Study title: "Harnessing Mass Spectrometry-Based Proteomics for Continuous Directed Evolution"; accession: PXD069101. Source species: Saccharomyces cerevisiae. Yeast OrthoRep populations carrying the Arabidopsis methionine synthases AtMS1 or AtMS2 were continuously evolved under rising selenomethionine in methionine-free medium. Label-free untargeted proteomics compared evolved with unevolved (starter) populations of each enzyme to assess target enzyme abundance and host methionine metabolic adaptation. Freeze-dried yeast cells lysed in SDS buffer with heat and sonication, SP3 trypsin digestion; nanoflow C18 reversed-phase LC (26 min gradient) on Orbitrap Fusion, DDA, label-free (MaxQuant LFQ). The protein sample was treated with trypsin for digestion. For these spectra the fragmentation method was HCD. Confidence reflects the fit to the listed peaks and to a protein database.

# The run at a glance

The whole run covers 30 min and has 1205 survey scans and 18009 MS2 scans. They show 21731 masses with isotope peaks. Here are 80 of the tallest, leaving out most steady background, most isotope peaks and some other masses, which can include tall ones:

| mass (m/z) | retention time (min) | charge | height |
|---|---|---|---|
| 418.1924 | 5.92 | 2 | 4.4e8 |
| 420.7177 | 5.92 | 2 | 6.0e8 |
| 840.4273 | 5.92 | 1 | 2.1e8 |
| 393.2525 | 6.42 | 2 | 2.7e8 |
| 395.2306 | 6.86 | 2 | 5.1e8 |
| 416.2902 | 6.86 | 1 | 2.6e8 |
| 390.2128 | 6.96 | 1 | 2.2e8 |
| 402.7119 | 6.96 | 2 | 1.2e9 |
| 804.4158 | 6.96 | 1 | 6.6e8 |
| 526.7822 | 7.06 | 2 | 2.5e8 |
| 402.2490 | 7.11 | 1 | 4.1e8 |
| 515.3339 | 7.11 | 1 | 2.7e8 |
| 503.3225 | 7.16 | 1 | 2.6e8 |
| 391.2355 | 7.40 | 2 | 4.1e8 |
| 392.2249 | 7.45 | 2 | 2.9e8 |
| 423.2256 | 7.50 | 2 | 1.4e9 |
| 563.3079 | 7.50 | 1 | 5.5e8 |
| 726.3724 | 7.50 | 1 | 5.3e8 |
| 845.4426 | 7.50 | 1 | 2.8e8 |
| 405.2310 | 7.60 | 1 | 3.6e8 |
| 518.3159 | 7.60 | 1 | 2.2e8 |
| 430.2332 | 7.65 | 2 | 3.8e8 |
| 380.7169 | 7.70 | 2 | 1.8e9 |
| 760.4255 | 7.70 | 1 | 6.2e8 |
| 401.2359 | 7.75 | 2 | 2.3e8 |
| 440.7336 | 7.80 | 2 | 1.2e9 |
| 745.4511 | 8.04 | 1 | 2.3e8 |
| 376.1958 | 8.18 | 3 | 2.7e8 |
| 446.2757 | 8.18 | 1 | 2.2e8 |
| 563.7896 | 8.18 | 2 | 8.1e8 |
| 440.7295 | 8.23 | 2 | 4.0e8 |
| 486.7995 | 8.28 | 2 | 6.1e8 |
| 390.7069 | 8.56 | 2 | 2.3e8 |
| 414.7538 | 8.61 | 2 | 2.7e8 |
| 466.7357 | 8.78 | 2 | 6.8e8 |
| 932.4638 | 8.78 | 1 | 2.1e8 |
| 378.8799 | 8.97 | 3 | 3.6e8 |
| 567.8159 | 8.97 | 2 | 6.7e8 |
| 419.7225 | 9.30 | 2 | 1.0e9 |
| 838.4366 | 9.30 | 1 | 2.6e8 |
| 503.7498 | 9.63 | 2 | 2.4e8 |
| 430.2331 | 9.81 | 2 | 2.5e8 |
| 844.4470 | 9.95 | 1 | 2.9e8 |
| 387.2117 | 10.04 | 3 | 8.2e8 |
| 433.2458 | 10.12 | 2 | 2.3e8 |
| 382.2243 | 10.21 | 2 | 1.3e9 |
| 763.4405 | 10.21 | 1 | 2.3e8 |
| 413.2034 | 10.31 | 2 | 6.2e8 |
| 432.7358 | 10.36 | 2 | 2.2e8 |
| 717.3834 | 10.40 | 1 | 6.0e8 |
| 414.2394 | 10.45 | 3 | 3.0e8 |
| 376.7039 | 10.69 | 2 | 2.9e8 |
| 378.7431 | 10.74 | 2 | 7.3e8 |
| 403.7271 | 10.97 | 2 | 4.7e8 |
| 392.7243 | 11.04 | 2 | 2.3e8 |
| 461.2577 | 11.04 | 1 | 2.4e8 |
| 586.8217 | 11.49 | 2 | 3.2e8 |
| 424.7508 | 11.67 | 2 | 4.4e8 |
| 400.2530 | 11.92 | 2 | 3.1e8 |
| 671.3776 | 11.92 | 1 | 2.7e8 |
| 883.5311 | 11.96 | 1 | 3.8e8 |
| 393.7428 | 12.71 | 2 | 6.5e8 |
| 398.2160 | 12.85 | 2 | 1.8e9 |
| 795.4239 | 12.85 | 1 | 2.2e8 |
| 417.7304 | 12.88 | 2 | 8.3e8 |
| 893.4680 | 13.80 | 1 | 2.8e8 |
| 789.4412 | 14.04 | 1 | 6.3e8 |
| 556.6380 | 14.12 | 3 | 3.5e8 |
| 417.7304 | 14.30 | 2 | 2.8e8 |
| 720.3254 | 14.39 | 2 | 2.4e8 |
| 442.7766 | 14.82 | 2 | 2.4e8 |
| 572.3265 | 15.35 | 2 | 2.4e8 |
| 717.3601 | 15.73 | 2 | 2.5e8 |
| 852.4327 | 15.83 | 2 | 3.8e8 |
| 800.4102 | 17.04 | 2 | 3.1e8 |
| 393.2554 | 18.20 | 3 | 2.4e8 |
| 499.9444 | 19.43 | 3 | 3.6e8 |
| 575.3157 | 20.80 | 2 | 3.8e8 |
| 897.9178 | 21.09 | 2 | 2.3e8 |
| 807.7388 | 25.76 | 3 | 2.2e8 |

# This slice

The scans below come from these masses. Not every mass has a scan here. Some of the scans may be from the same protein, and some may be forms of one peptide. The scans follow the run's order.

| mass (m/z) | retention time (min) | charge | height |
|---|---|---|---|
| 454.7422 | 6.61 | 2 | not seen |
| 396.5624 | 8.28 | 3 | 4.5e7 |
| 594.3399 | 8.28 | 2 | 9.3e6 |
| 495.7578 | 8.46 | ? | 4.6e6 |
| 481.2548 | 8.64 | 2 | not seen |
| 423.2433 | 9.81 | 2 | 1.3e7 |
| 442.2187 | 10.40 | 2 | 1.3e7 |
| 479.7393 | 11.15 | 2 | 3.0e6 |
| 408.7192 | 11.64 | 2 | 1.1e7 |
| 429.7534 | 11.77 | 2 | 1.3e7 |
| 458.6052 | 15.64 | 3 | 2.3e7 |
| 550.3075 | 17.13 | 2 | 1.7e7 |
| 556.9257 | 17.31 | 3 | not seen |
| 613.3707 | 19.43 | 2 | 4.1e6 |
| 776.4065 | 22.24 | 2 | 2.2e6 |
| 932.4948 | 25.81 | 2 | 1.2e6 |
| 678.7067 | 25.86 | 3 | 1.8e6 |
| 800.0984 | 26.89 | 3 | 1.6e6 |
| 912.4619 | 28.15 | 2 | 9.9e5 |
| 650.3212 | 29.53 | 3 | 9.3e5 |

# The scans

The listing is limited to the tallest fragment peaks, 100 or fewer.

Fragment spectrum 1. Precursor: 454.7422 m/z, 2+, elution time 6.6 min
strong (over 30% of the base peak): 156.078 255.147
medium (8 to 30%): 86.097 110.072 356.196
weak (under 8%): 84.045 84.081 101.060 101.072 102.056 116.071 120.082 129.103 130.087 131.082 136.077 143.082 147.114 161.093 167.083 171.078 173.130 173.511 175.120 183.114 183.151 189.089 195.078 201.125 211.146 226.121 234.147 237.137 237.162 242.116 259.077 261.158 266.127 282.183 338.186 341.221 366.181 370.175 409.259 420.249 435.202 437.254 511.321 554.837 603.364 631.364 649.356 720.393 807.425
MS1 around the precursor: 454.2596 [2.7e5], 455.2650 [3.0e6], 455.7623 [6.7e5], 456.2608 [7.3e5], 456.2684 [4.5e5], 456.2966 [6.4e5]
Sequence: TSATQSVSK
Confidence: 0.90
Assignments: [(84.045, "imm(Q-NH3)"), (84.081, "imm(K-NH3)"), (101.072, "imm(Q)"), (129.103, "y1-H2O"), (130.087, "y1-NH3"), (147.114, "y1"), (161.093, "a2"), (171.078, "b2-H2O"), (189.089, "b2"), (234.147, "y2"), (242.116, "b3-H2O"), (420.249, "y4"), (649.356, "y6"), (720.393, "y7"), (807.425, "y8")]

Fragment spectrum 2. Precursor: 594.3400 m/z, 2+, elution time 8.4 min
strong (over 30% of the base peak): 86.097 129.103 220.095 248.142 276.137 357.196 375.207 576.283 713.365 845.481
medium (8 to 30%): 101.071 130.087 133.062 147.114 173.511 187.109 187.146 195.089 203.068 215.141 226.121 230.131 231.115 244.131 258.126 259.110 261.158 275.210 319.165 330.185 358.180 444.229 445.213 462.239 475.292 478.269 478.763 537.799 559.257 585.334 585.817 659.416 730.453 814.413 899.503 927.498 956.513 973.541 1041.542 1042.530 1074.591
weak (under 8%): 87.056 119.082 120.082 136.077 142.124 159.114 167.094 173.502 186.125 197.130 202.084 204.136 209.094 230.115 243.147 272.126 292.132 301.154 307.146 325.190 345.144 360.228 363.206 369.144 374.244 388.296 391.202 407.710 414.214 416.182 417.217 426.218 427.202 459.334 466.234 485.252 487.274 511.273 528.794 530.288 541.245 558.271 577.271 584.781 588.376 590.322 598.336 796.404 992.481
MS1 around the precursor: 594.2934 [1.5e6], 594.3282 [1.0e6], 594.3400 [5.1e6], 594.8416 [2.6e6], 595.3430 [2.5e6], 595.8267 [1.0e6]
Sequence: ITQDAAEAIKK
Confidence: 0.99
Assignments: [(86.097, "imm(L/I)"), (101.071, "imm(Q)"), (129.103, "y1-H2O"), (130.087, "y1-NH3"), (147.114, "y1"), (187.146, "a2"), (197.130, "b2-H2O"), (215.141, "b2"), (272.126, "int. AAE"), (275.210, "y2"), (325.190, "b3-H2O"), (345.144, "int. TQD"), (388.296, "y3"), (416.182, "int. TQDA"), (459.334, "y4"), (478.269, "y9-H2O^2"), (478.763, "y9-NH3^2"), (487.274, "y9^2"), (528.794, "y10-H2O^2"), (537.799, "y10^2"), (585.334, "prec-H2O^2"), (588.376, "y5"), (659.416, "y6"), (730.453, "y7"), (845.481, "y8"), (956.513, "y9-NH3"), (973.541, "y9"), (1074.591, "y10")]

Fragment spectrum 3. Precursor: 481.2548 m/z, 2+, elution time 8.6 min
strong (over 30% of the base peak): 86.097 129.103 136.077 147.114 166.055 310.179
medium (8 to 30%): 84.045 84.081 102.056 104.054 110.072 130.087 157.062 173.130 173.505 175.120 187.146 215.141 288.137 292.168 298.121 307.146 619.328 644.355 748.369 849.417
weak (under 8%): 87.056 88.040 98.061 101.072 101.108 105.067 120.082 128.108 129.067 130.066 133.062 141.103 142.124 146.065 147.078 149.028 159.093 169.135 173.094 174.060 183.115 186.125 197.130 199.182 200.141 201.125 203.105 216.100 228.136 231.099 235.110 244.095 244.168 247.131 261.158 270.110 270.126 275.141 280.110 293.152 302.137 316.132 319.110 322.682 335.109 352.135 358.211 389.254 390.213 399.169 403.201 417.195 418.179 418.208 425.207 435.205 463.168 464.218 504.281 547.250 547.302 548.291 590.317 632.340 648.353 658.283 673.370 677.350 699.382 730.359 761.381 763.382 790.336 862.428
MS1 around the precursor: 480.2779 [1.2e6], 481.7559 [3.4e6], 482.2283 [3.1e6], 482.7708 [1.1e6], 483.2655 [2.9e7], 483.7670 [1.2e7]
Sequence: VTEQDITR
Confidence: 0.90
Assignments: [(84.045, "imm(E-H2O)"), (86.097, "imm(L/I)"), (88.040, "imm(D)"), (101.072, "imm(Q)"), (102.056, "imm(E)"), (173.130, "a2"), (175.120, "y1"), (183.115, "b2-H2O"), (201.125, "b2"), (389.254, "y3"), (504.281, "y4"), (632.340, "y5"), (761.381, "y6"), (862.428, "y7")]

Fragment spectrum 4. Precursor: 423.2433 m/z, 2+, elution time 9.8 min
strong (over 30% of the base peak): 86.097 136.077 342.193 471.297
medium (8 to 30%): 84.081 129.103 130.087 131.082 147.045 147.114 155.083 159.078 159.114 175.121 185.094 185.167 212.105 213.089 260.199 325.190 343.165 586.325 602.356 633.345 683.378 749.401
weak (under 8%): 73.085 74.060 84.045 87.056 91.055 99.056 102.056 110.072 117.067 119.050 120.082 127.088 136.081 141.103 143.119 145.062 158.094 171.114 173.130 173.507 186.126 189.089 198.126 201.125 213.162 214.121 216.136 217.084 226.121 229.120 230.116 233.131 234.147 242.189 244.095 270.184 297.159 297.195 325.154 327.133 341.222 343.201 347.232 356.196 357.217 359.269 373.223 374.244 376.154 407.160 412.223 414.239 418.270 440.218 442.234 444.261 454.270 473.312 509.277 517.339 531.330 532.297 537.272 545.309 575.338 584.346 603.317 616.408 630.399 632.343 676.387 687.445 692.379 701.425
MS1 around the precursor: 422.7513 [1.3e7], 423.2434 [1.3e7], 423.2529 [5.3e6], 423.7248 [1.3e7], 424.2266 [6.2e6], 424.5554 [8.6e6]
Sequence: GSVENVIK
Confidence: 0.99
Assignments: [(84.045, "imm(E-H2O)"), (84.081, "imm(K-NH3)"), (86.097, "imm(L/I)"), (87.056, "imm(N)"), (102.056, "imm(E)"), (117.067, "a2"), (129.103, "y1-H2O"), (130.087, "y1-NH3"), (145.062, "b2"), (147.114, "y1"), (216.136, "a3"), (226.121, "b3-H2O"), (242.189, "y2-H2O"), (260.199, "y2"), (359.269, "y3"), (414.239, "prec-H2O^2"), (473.312, "y4"), (584.346, "y5-H2O"), (602.356, "y5"), (701.425, "y6")]
Likely co-fragmented peptide: YPDPNIK, 2+, precursor 423.72. Ions: y3 374.244, b3 376.154, y4 471.297, y5 586.325, y6 683.378

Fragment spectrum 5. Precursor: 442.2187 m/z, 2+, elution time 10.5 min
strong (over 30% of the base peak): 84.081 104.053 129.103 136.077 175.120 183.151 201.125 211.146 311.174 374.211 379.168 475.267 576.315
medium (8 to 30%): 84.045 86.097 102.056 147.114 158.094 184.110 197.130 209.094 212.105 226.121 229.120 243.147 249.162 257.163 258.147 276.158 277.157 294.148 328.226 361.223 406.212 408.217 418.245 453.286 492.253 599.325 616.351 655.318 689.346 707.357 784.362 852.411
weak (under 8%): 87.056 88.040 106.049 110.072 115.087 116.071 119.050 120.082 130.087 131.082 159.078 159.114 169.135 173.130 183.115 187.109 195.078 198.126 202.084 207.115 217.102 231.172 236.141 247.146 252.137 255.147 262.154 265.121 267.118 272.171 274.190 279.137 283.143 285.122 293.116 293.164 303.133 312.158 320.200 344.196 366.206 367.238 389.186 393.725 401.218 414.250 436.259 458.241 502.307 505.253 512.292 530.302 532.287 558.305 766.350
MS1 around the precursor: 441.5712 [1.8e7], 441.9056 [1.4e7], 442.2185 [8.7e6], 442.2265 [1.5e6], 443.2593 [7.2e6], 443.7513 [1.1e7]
Sequence: VEYICEK
Confidence: 0.95
Assignments: [(84.045, "imm(E-H2O)"), (84.081, "imm(K-NH3)"), (86.097, "imm(L/I)"), (102.056, "imm(E)"), (129.103, "y1-H2O"), (130.087, "y1-NH3"), (136.077, "imm(Y)"), (147.114, "y1"), (201.125, "a2"), (229.120, "b2"), (258.147, "y2-H2O"), (276.158, "y2"), (379.168, "y3"), (492.253, "y4"), (655.318, "y5"), (766.350, "y6-H2O"), (784.362, "y6")]

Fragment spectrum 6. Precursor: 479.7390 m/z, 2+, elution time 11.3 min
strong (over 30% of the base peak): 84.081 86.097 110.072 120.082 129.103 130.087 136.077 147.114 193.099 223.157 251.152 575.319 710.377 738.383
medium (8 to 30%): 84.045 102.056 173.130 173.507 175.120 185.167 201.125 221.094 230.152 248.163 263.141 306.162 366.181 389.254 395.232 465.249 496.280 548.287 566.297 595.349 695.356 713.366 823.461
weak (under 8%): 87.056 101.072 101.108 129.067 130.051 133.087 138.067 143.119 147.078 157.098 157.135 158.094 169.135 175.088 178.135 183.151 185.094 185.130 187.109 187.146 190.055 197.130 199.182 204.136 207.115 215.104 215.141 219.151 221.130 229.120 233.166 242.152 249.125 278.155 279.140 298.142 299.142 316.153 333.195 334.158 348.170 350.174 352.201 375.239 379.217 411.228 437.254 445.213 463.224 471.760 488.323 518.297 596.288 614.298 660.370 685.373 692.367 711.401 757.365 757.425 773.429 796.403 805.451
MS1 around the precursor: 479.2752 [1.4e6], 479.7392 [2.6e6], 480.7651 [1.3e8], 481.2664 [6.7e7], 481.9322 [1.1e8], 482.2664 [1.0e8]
Sequence: GYYGETIR
Confidence: 0.98
Assignments: [(84.045, "imm(E-H2O)"), (86.097, "imm(L/I)"), (102.056, "imm(E)"), (136.077, "imm(Y)"), (158.094, "y1-NH3"), (175.120, "y1"), (193.099, "a2"), (221.094, "b2"), (389.254, "y3"), (518.297, "y4"), (575.319, "y5"), (738.383, "y6")]

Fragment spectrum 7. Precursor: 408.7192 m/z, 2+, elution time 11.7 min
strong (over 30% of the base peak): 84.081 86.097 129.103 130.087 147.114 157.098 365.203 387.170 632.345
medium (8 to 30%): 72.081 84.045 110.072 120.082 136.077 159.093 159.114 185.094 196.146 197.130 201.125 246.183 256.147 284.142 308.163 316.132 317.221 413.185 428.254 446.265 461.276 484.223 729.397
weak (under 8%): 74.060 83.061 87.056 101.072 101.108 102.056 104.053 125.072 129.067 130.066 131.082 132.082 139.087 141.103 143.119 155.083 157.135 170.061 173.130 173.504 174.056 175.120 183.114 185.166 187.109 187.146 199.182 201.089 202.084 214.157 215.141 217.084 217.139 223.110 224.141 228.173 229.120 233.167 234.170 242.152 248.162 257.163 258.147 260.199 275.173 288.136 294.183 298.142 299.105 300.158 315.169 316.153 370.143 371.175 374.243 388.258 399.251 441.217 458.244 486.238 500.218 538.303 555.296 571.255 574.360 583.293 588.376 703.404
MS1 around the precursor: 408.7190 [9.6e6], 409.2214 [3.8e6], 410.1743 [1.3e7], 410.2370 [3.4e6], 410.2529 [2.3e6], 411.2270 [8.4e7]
Sequence: SPWEAVK
Confidence: 0.99
Assignments: [(72.081, "imm(V)"), (84.045, "imm(E-H2O)"), (84.081, "imm(K-NH3)"), (101.108, "imm(K)"), (102.056, "imm(E)"), (129.103, "y1-H2O"), (130.087, "y1-NH3"), (147.114, "y1"), (157.098, "a2"), (159.093, "imm(W)"), (185.094, "b2"), (201.089, "int. EA"), (228.173, "y2-H2O"), (246.183, "y2"), (256.147, "int. PW-CO"), (284.142, "int. PW"), (288.136, "int. WE-CO"), (300.158, "int. EAV"), (308.163, "y5-NH3^2"), (316.132, "int. WE"), (317.221, "y3"), (365.203, "y6^2"), (371.175, "b3"), (387.170, "int. WEA"), (413.185, "int. PWE"), (428.254, "y4-H2O"), (446.265, "y4"), (484.223, "int. PWEA"), (486.238, "int. WEAV"), (500.218, "b4"), (571.255, "b5"), (583.293, "int. PWEAV"), (632.345, "y5"), (729.397, "y6")]

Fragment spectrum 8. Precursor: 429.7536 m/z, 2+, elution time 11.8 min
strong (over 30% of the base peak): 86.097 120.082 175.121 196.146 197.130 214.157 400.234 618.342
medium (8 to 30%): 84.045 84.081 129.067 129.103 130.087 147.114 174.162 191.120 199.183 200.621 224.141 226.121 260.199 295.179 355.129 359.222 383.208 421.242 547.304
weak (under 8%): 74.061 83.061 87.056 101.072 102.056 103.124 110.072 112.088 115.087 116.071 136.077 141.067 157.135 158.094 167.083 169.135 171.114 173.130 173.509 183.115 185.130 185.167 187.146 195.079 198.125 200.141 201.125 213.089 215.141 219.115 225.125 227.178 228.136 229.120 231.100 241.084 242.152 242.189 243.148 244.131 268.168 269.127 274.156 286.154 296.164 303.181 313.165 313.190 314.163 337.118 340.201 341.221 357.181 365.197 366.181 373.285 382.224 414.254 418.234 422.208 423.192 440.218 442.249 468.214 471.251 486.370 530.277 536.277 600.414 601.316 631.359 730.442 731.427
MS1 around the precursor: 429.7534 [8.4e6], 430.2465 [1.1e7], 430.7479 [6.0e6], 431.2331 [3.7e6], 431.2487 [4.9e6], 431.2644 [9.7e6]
Sequence: EENIILK
Confidence: 0.85
Close rivals: other [0.15]
Assignments: [(84.045, "imm(E-H2O)"), (84.081, "imm(K-NH3)"), (86.097, "imm(L/I)"), (87.056, "imm(N)"), (102.056, "a1"), (129.103, "y1-H2O"), (130.087, "y1-NH3"), (147.114, "y1"), (231.100, "a2"), (241.084, "b2-H2O"), (242.189, "y2-H2O"), (260.199, "y2"), (355.129, "b3-H2O"), (373.285, "y3"), (421.242, "prec-NH3^2"), (468.214, "b4-H2O"), (486.370, "y4"), (600.414, "y5")]

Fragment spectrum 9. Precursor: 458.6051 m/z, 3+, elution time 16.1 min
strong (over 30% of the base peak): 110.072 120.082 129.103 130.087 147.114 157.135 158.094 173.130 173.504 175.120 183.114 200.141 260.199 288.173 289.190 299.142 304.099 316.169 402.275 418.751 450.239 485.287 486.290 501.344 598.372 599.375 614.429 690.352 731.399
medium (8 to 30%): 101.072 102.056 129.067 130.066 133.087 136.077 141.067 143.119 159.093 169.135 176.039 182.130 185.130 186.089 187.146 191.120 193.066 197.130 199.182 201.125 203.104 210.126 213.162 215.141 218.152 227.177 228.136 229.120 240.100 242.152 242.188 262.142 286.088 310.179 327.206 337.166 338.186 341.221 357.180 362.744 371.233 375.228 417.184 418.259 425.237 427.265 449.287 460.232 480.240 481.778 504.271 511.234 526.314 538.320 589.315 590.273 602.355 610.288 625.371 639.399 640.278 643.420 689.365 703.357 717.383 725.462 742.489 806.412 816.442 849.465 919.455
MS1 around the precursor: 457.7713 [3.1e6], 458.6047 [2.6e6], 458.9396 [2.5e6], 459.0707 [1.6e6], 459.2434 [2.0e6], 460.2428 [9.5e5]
Sequence: NALLISHLHDLK
Confidence: 0.99
Assignments: [(110.072, "imm(H)"), (129.103, "y1-H2O"), (130.087, "y1-NH3"), (147.114, "y1"), (158.094, "a2"), (186.089, "b2"), (242.188, "y2-H2O"), (260.199, "y2"), (375.228, "y3"), (425.237, "y7^2"), (481.778, "y8^2"), (538.320, "y9^2"), (625.371, "y5"), (849.465, "y7")]

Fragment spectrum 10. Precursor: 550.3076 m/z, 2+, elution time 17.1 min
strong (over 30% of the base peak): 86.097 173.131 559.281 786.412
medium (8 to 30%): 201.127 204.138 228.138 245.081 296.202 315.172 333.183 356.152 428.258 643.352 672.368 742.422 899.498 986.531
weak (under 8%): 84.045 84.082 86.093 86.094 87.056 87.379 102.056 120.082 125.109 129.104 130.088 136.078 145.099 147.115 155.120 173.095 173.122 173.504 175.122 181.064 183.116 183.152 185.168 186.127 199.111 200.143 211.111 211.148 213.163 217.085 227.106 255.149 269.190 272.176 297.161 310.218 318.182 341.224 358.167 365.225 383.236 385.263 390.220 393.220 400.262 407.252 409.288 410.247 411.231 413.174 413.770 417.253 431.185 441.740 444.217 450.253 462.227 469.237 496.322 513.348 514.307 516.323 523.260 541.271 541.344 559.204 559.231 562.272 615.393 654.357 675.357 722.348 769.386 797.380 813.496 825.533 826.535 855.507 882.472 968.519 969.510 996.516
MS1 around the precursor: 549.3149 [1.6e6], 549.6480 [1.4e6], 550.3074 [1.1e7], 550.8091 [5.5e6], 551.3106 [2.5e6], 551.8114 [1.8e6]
Sequence: LSLNLPEEGK
Confidence: 0.99
Assignments: [(84.045, "imm(E-H2O)"), (84.082, "imm(K-NH3)"), (86.097, "imm(L/I)"), (87.056, "imm(N)"), (102.056, "imm(E)"), (129.104, "y1-H2O"), (130.088, "y1-NH3"), (147.115, "y1"), (173.131, "a2"), (183.116, "b2-H2O"), (183.152, "int. LP-CO"), (186.127, "y2-H2O"), (199.111, "int. PE-CO"), (200.143, "int. LN-CO"), (201.127, "b2"), (204.138, "y2"), (211.148, "int. LP"), (227.106, "int. PE"), (228.138, "int. LN"), (296.202, "b3-H2O"), (315.172, "y3-H2O"), (333.183, "y3"), (341.224, "int. LNL"), (356.152, "int. PEE"), (400.262, "a4"), (410.247, "b4-H2O"), (411.231, "b4-NH3"), (413.174, "int. PEEG"), (428.258, "b4"), (441.740, "y8-NH3^2"), (444.217, "y4-H2O"), (450.253, "y8^2"), (462.227, "y4"), (469.237, "int. LPEE"), (513.348, "a5"), (541.271, "y5-H2O"), (541.344, "b5"), (559.281, "y5"), (654.357, "y6-H2O"), (672.368, "y6"), (769.386, "y7-NH3"), (786.412, "y7"), (882.472, "y8-NH3"), (899.498, "y8"), (968.519, "y9-H2O"), (969.510, "y9-NH3"), (986.531, "y9")]
Likely co-fragmented peptide: DELVEELPR, 2+, precursor 550.29. Ions: y1 175.122, b2 245.081, y2 272.176, b3 358.167, y3 385.263, y4 514.307, y5 643.352, y6 742.422, y7 855.507

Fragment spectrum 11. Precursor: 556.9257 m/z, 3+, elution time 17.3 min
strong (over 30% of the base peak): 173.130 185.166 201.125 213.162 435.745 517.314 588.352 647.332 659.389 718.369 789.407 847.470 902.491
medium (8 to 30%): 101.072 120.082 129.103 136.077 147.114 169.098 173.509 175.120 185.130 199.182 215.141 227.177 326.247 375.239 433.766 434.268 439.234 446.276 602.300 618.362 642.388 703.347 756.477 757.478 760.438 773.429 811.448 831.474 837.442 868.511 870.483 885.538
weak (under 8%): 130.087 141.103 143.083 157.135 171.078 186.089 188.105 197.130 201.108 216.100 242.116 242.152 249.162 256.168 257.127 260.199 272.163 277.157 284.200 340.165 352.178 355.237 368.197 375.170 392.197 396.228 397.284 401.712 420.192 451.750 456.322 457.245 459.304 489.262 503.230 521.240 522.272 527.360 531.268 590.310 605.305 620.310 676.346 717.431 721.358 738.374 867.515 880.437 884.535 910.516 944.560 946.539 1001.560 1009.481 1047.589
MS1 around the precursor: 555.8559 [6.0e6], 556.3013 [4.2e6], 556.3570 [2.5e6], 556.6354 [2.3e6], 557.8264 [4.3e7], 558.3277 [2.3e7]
Sequence: NTDESIEGFAHSSFK
Confidence: 0.65
Close rivals: other [0.35]
Assignments: [(120.082, "imm(F)"), (129.103, "y1-H2O"), (130.087, "y1-NH3"), (147.114, "y1"), (188.105, "a2"), (216.100, "b2"), (277.157, "y2-NH3"), (605.305, "y5"), (676.346, "y6"), (880.437, "y8"), (1009.481, "y9")]

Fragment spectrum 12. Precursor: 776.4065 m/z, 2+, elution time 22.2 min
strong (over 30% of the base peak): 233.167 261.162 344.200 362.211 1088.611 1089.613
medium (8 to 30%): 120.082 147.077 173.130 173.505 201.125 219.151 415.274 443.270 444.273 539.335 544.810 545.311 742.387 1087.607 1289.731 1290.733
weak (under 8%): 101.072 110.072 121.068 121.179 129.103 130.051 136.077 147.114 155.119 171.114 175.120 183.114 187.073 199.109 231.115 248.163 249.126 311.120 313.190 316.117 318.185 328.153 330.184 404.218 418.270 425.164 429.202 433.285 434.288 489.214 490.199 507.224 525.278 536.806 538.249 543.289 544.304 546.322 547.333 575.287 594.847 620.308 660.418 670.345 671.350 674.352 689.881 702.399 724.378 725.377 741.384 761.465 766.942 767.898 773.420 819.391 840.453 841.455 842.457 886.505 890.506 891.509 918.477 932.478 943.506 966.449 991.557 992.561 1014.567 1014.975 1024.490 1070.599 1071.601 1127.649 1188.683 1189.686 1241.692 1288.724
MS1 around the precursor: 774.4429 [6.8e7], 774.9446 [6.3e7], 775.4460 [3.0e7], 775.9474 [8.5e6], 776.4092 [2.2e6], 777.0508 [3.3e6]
Sequence: [+42.0106]-MHNIQLVQEIER
Confidence: 0.90
Assignments: [(101.072, "imm(Q)"), (110.072, "imm(H)"), (175.120, "y1"), (311.120, "b2"), (425.164, "b3"), (538.249, "b4"), (674.352, "y5"), (689.881, "y11^2"), (767.898, "prec-NH3^2"), (773.420, "y6"), (886.505, "y7"), (1014.567, "y8"), (1127.649, "y9"), (1241.692, "y10")]

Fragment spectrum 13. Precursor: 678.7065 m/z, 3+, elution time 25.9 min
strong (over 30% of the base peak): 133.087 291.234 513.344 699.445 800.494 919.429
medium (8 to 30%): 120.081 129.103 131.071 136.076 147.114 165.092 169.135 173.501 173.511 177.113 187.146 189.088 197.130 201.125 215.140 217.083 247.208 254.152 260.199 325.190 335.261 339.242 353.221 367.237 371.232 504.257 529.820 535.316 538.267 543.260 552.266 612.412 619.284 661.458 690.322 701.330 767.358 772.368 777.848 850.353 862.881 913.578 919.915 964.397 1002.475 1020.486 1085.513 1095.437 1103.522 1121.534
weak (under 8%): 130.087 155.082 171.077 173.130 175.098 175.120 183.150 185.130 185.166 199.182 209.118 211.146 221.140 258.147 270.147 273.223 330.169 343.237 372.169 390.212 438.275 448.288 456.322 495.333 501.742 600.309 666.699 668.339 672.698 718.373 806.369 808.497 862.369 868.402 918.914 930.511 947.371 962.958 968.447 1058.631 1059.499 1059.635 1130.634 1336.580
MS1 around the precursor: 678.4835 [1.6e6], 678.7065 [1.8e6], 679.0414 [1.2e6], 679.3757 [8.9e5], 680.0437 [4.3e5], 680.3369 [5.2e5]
Sequence: SEIAHYAFTTLTSVPGVLK
Confidence: 0.99
Assignments: [(120.081, "imm(F)"), (129.103, "y1-H2O"), (130.087, "y1-NH3"), (136.076, "imm(Y)"), (147.114, "y1"), (155.082, "int. PG"), (169.135, "int. VP-CO"), (185.130, "int. IA"), (187.146, "int. TL-CO"), (189.088, "a2"), (197.130, "int. VP"), (215.140, "int. TL"), (217.083, "b2"), (254.152, "int. VPG"), (260.199, "y2"), (330.169, "b3"), (353.221, "int. VPGV"), (367.237, "int. PGVL"), (372.169, "int. AHY"), (448.288, "y9-H2O^2"), (501.742, "b9-H2O^2"), (513.344, "y5"), (538.267, "b5"), (552.266, "b10-H2O^2"), (612.412, "y6"), (668.339, "b12^2"), (672.698, "prec-H2O^3"), (699.445, "y7"), (701.330, "b6"), (772.368, "b7"), (800.494, "y8"), (913.578, "y9"), (1002.475, "b9-H2O"), (1020.486, "b9"), (1103.522, "b10-H2O"), (1121.534, "b10")]

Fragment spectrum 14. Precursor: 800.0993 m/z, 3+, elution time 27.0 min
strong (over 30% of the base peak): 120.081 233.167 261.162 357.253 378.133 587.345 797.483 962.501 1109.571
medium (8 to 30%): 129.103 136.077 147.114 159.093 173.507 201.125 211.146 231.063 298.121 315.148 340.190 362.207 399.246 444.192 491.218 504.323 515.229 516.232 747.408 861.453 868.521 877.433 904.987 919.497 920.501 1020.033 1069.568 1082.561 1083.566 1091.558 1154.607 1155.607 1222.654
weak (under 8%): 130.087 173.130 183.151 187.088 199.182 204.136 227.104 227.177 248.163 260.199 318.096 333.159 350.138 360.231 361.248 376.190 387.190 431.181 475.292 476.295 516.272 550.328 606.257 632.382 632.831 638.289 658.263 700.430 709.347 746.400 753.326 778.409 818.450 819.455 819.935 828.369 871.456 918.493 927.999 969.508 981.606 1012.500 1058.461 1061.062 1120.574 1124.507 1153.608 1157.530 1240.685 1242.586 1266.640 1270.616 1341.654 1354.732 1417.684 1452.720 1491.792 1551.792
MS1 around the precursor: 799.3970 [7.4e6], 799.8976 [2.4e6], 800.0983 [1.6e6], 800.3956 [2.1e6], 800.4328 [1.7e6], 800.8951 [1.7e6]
Sequence: FIVTEGIFHNSGDLAPLPELTK
Confidence: 0.99
Assignments: [(120.081, "imm(F)"), (129.103, "y1-H2O"), (130.087, "y1-NH3"), (147.114, "y1"), (173.130, "int. VT-CO"), (183.151, "int. PL-CO"), (201.125, "int. VT"), (211.146, "int. PL"), (227.104, "int. PE"), (233.167, "a2"), (248.163, "y2"), (261.162, "b2"), (340.190, "int. LPE"), (360.231, "b3"), (361.248, "y3"), (387.190, "int. VTEG"), (399.246, "y7^2"), (550.328, "int. PLPEL"), (587.345, "y5"), (700.430, "y6"), (709.347, "b13^2"), (746.400, "y14^2"), (797.483, "y7"), (819.935, "y15^2"), (868.521, "y8"), (904.987, "y17^2"), (969.508, "y18^2"), (981.606, "y9"), (1020.033, "y19^2"), (1061.062, "y20-NH3^2"), (1069.568, "y20^2"), (1240.685, "y12"), (1354.732, "y13"), (1417.684, "b13"), (1491.792, "y14")]
Likely co-fragmented peptide: DDFLFTNDQFPLK, 2+, precursor 800.39. Ions: b2 231.063, y2 260.199, y3 357.253, b3 378.133, b4 491.218, y4 504.323, y5 632.382, b5 638.289, y6 747.408, y7 861.453, y8 962.501, y9 1109.571, y10 1222.654

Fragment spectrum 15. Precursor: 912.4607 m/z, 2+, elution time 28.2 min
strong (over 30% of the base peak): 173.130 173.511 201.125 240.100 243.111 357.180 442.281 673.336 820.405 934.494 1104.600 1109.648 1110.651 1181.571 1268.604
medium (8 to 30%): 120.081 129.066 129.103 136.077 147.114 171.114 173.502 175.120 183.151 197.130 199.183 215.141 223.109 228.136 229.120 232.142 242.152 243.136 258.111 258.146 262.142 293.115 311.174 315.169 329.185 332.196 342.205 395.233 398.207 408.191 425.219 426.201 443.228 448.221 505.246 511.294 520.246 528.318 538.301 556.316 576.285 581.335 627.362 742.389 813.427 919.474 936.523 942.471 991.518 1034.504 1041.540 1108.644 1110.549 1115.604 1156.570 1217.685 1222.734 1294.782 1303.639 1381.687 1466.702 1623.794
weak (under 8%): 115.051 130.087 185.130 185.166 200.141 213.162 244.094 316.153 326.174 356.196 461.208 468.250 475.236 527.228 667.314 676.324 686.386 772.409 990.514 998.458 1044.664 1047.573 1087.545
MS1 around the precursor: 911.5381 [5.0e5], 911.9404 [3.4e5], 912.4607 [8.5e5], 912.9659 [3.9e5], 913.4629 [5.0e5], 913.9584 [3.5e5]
Sequence: SIGGQISFDVFPAGWDK
Confidence: 0.99
Assignments: [(120.081, "imm(F)"), (129.103, "y1-H2O"), (130.087, "y1-NH3"), (147.114, "y1"), (173.130, "a2"), (201.125, "b2"), (228.136, "int. IGG"), (243.111, "int. GGQ"), (258.146, "b3"), (262.142, "y2"), (311.174, "int. QIS-H2O"), (315.169, "b4"), (329.185, "int. QIS"), (356.196, "int. IGGQ"), (425.219, "b5-H2O"), (426.201, "b5-NH3"), (443.228, "b5"), (448.221, "y3"), (505.246, "y4"), (527.228, "int. PAGWD"), (528.318, "a6"), (538.301, "b6-H2O"), (556.316, "b6"), (576.285, "y5"), (673.336, "y6"), (772.409, "b8-H2O"), (820.405, "y7"), (919.474, "y8"), (1034.504, "y9"), (1181.571, "y10"), (1268.604, "y11"), (1381.687, "y12"), (1623.794, "y15")]

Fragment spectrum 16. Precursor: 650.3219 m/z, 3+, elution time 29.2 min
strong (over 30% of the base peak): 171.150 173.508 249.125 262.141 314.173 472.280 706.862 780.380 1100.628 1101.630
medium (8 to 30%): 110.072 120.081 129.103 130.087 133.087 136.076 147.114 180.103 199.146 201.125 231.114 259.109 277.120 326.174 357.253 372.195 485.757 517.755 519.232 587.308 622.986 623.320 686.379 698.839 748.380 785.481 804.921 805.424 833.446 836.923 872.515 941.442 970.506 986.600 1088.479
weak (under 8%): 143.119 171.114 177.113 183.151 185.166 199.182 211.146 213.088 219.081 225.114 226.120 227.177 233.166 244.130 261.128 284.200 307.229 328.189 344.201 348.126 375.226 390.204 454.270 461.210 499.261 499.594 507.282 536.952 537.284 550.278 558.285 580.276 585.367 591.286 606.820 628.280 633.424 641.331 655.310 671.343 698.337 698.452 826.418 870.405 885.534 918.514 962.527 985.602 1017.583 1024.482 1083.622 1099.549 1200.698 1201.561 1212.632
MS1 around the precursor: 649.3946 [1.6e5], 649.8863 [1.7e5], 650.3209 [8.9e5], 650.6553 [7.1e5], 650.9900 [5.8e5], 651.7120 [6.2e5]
Sequence: EFLM[+15.9949]AEIEHFVDPLDK
Confidence: 0.99
Assignments: [(110.072, "imm(H)"), (120.081, "imm(F)"), (129.103, "y1-H2O"), (130.087, "y1-NH3"), (147.114, "y1"), (183.151, "int. PL-CO"), (211.146, "int. PL"), (213.088, "int. DP"), (219.081, "int. M[+15.9949]A"), (244.130, "y2-H2O"), (249.125, "a2"), (259.109, "b2-H2O"), (261.128, "int. LM[+15.9949]"), (262.141, "y2"), (277.120, "b2"), (314.173, "int. AEI"), (326.174, "int. DPL"), (348.126, "int. M[+15.9949]AE"), (372.195, "b3-H2O"), (375.226, "y3"), (390.204, "b3"), (454.270, "y4-H2O"), (461.210, "int. LM[+15.9949]AE"), (472.280, "y4"), (485.757, "y8^2"), (519.232, "b4-H2O"), (550.278, "y9^2"), (558.285, "y14^3"), (587.308, "y5"), (606.820, "y10^2"), (671.343, "y11^2"), (686.379, "y6"), (706.862, "y12^2"), (748.380, "y13-CH4SO^2"), (780.380, "y13^2"), (804.921, "y14-CH4SO^2"), (805.424, "y14-CH4SO^2 iso1"), (833.446, "y7"), (836.923, "y14^2"), (970.506, "y8"), (1099.549, "y9"), (1212.632, "y10")]

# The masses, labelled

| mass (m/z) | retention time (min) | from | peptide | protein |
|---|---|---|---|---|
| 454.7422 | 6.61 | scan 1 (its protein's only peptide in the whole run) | TSATQSVSK | URA10 (rests on one peptide) |
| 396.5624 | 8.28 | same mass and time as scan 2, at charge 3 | ITQDAAEAIKK | IDP1 |
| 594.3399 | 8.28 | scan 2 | ITQDAAEAIKK | IDP1 |
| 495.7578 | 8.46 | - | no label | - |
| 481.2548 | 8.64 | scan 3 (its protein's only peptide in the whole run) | VTEQDITR | NOP13 (rests on one peptide) |
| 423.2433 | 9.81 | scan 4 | GSVENVIK | GRS1 |
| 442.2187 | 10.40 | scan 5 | VEYICEK | SHM2 |
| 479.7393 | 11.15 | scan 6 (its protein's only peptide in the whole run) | GYYGETIR | YJR154W (rests on one peptide) |
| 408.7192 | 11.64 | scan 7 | SPWEAVK | HTS1 |
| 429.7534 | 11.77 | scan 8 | EENIILK | ACC1 |
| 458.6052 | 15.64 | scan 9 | NALLISHLHDLK | CDC11 |
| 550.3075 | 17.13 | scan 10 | LSLNLPEEGK | LEU2 |
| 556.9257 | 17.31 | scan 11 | NTDESIEGFAHSSFK (uncertain) | IDP1, if the peptide is right |
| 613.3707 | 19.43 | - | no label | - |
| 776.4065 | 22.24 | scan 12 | [+42.0106]-MHNIQLVQEIER | FOL2 |
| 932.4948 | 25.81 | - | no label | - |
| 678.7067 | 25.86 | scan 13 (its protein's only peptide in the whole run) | SEIAHYAFTTLTSVPGVLK | RBG2 (rests on one peptide) |
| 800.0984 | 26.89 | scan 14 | FIVTEGIFHNSGDLAPLPELTK | LCB1 |
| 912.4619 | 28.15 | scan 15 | SIGGQISFDVFPAGWDK | SEC53 |
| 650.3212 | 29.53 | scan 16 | EFLM[+15.9949]AEIEHFVDPLDK | GRS1 |

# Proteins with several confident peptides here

- Scans 4 and 16: 2 peptides of Glycine--tRNA ligase 1, mitochondrial (GRS1, P38088). These scans cover residues 297-312 and 650-657 of its 690 residues.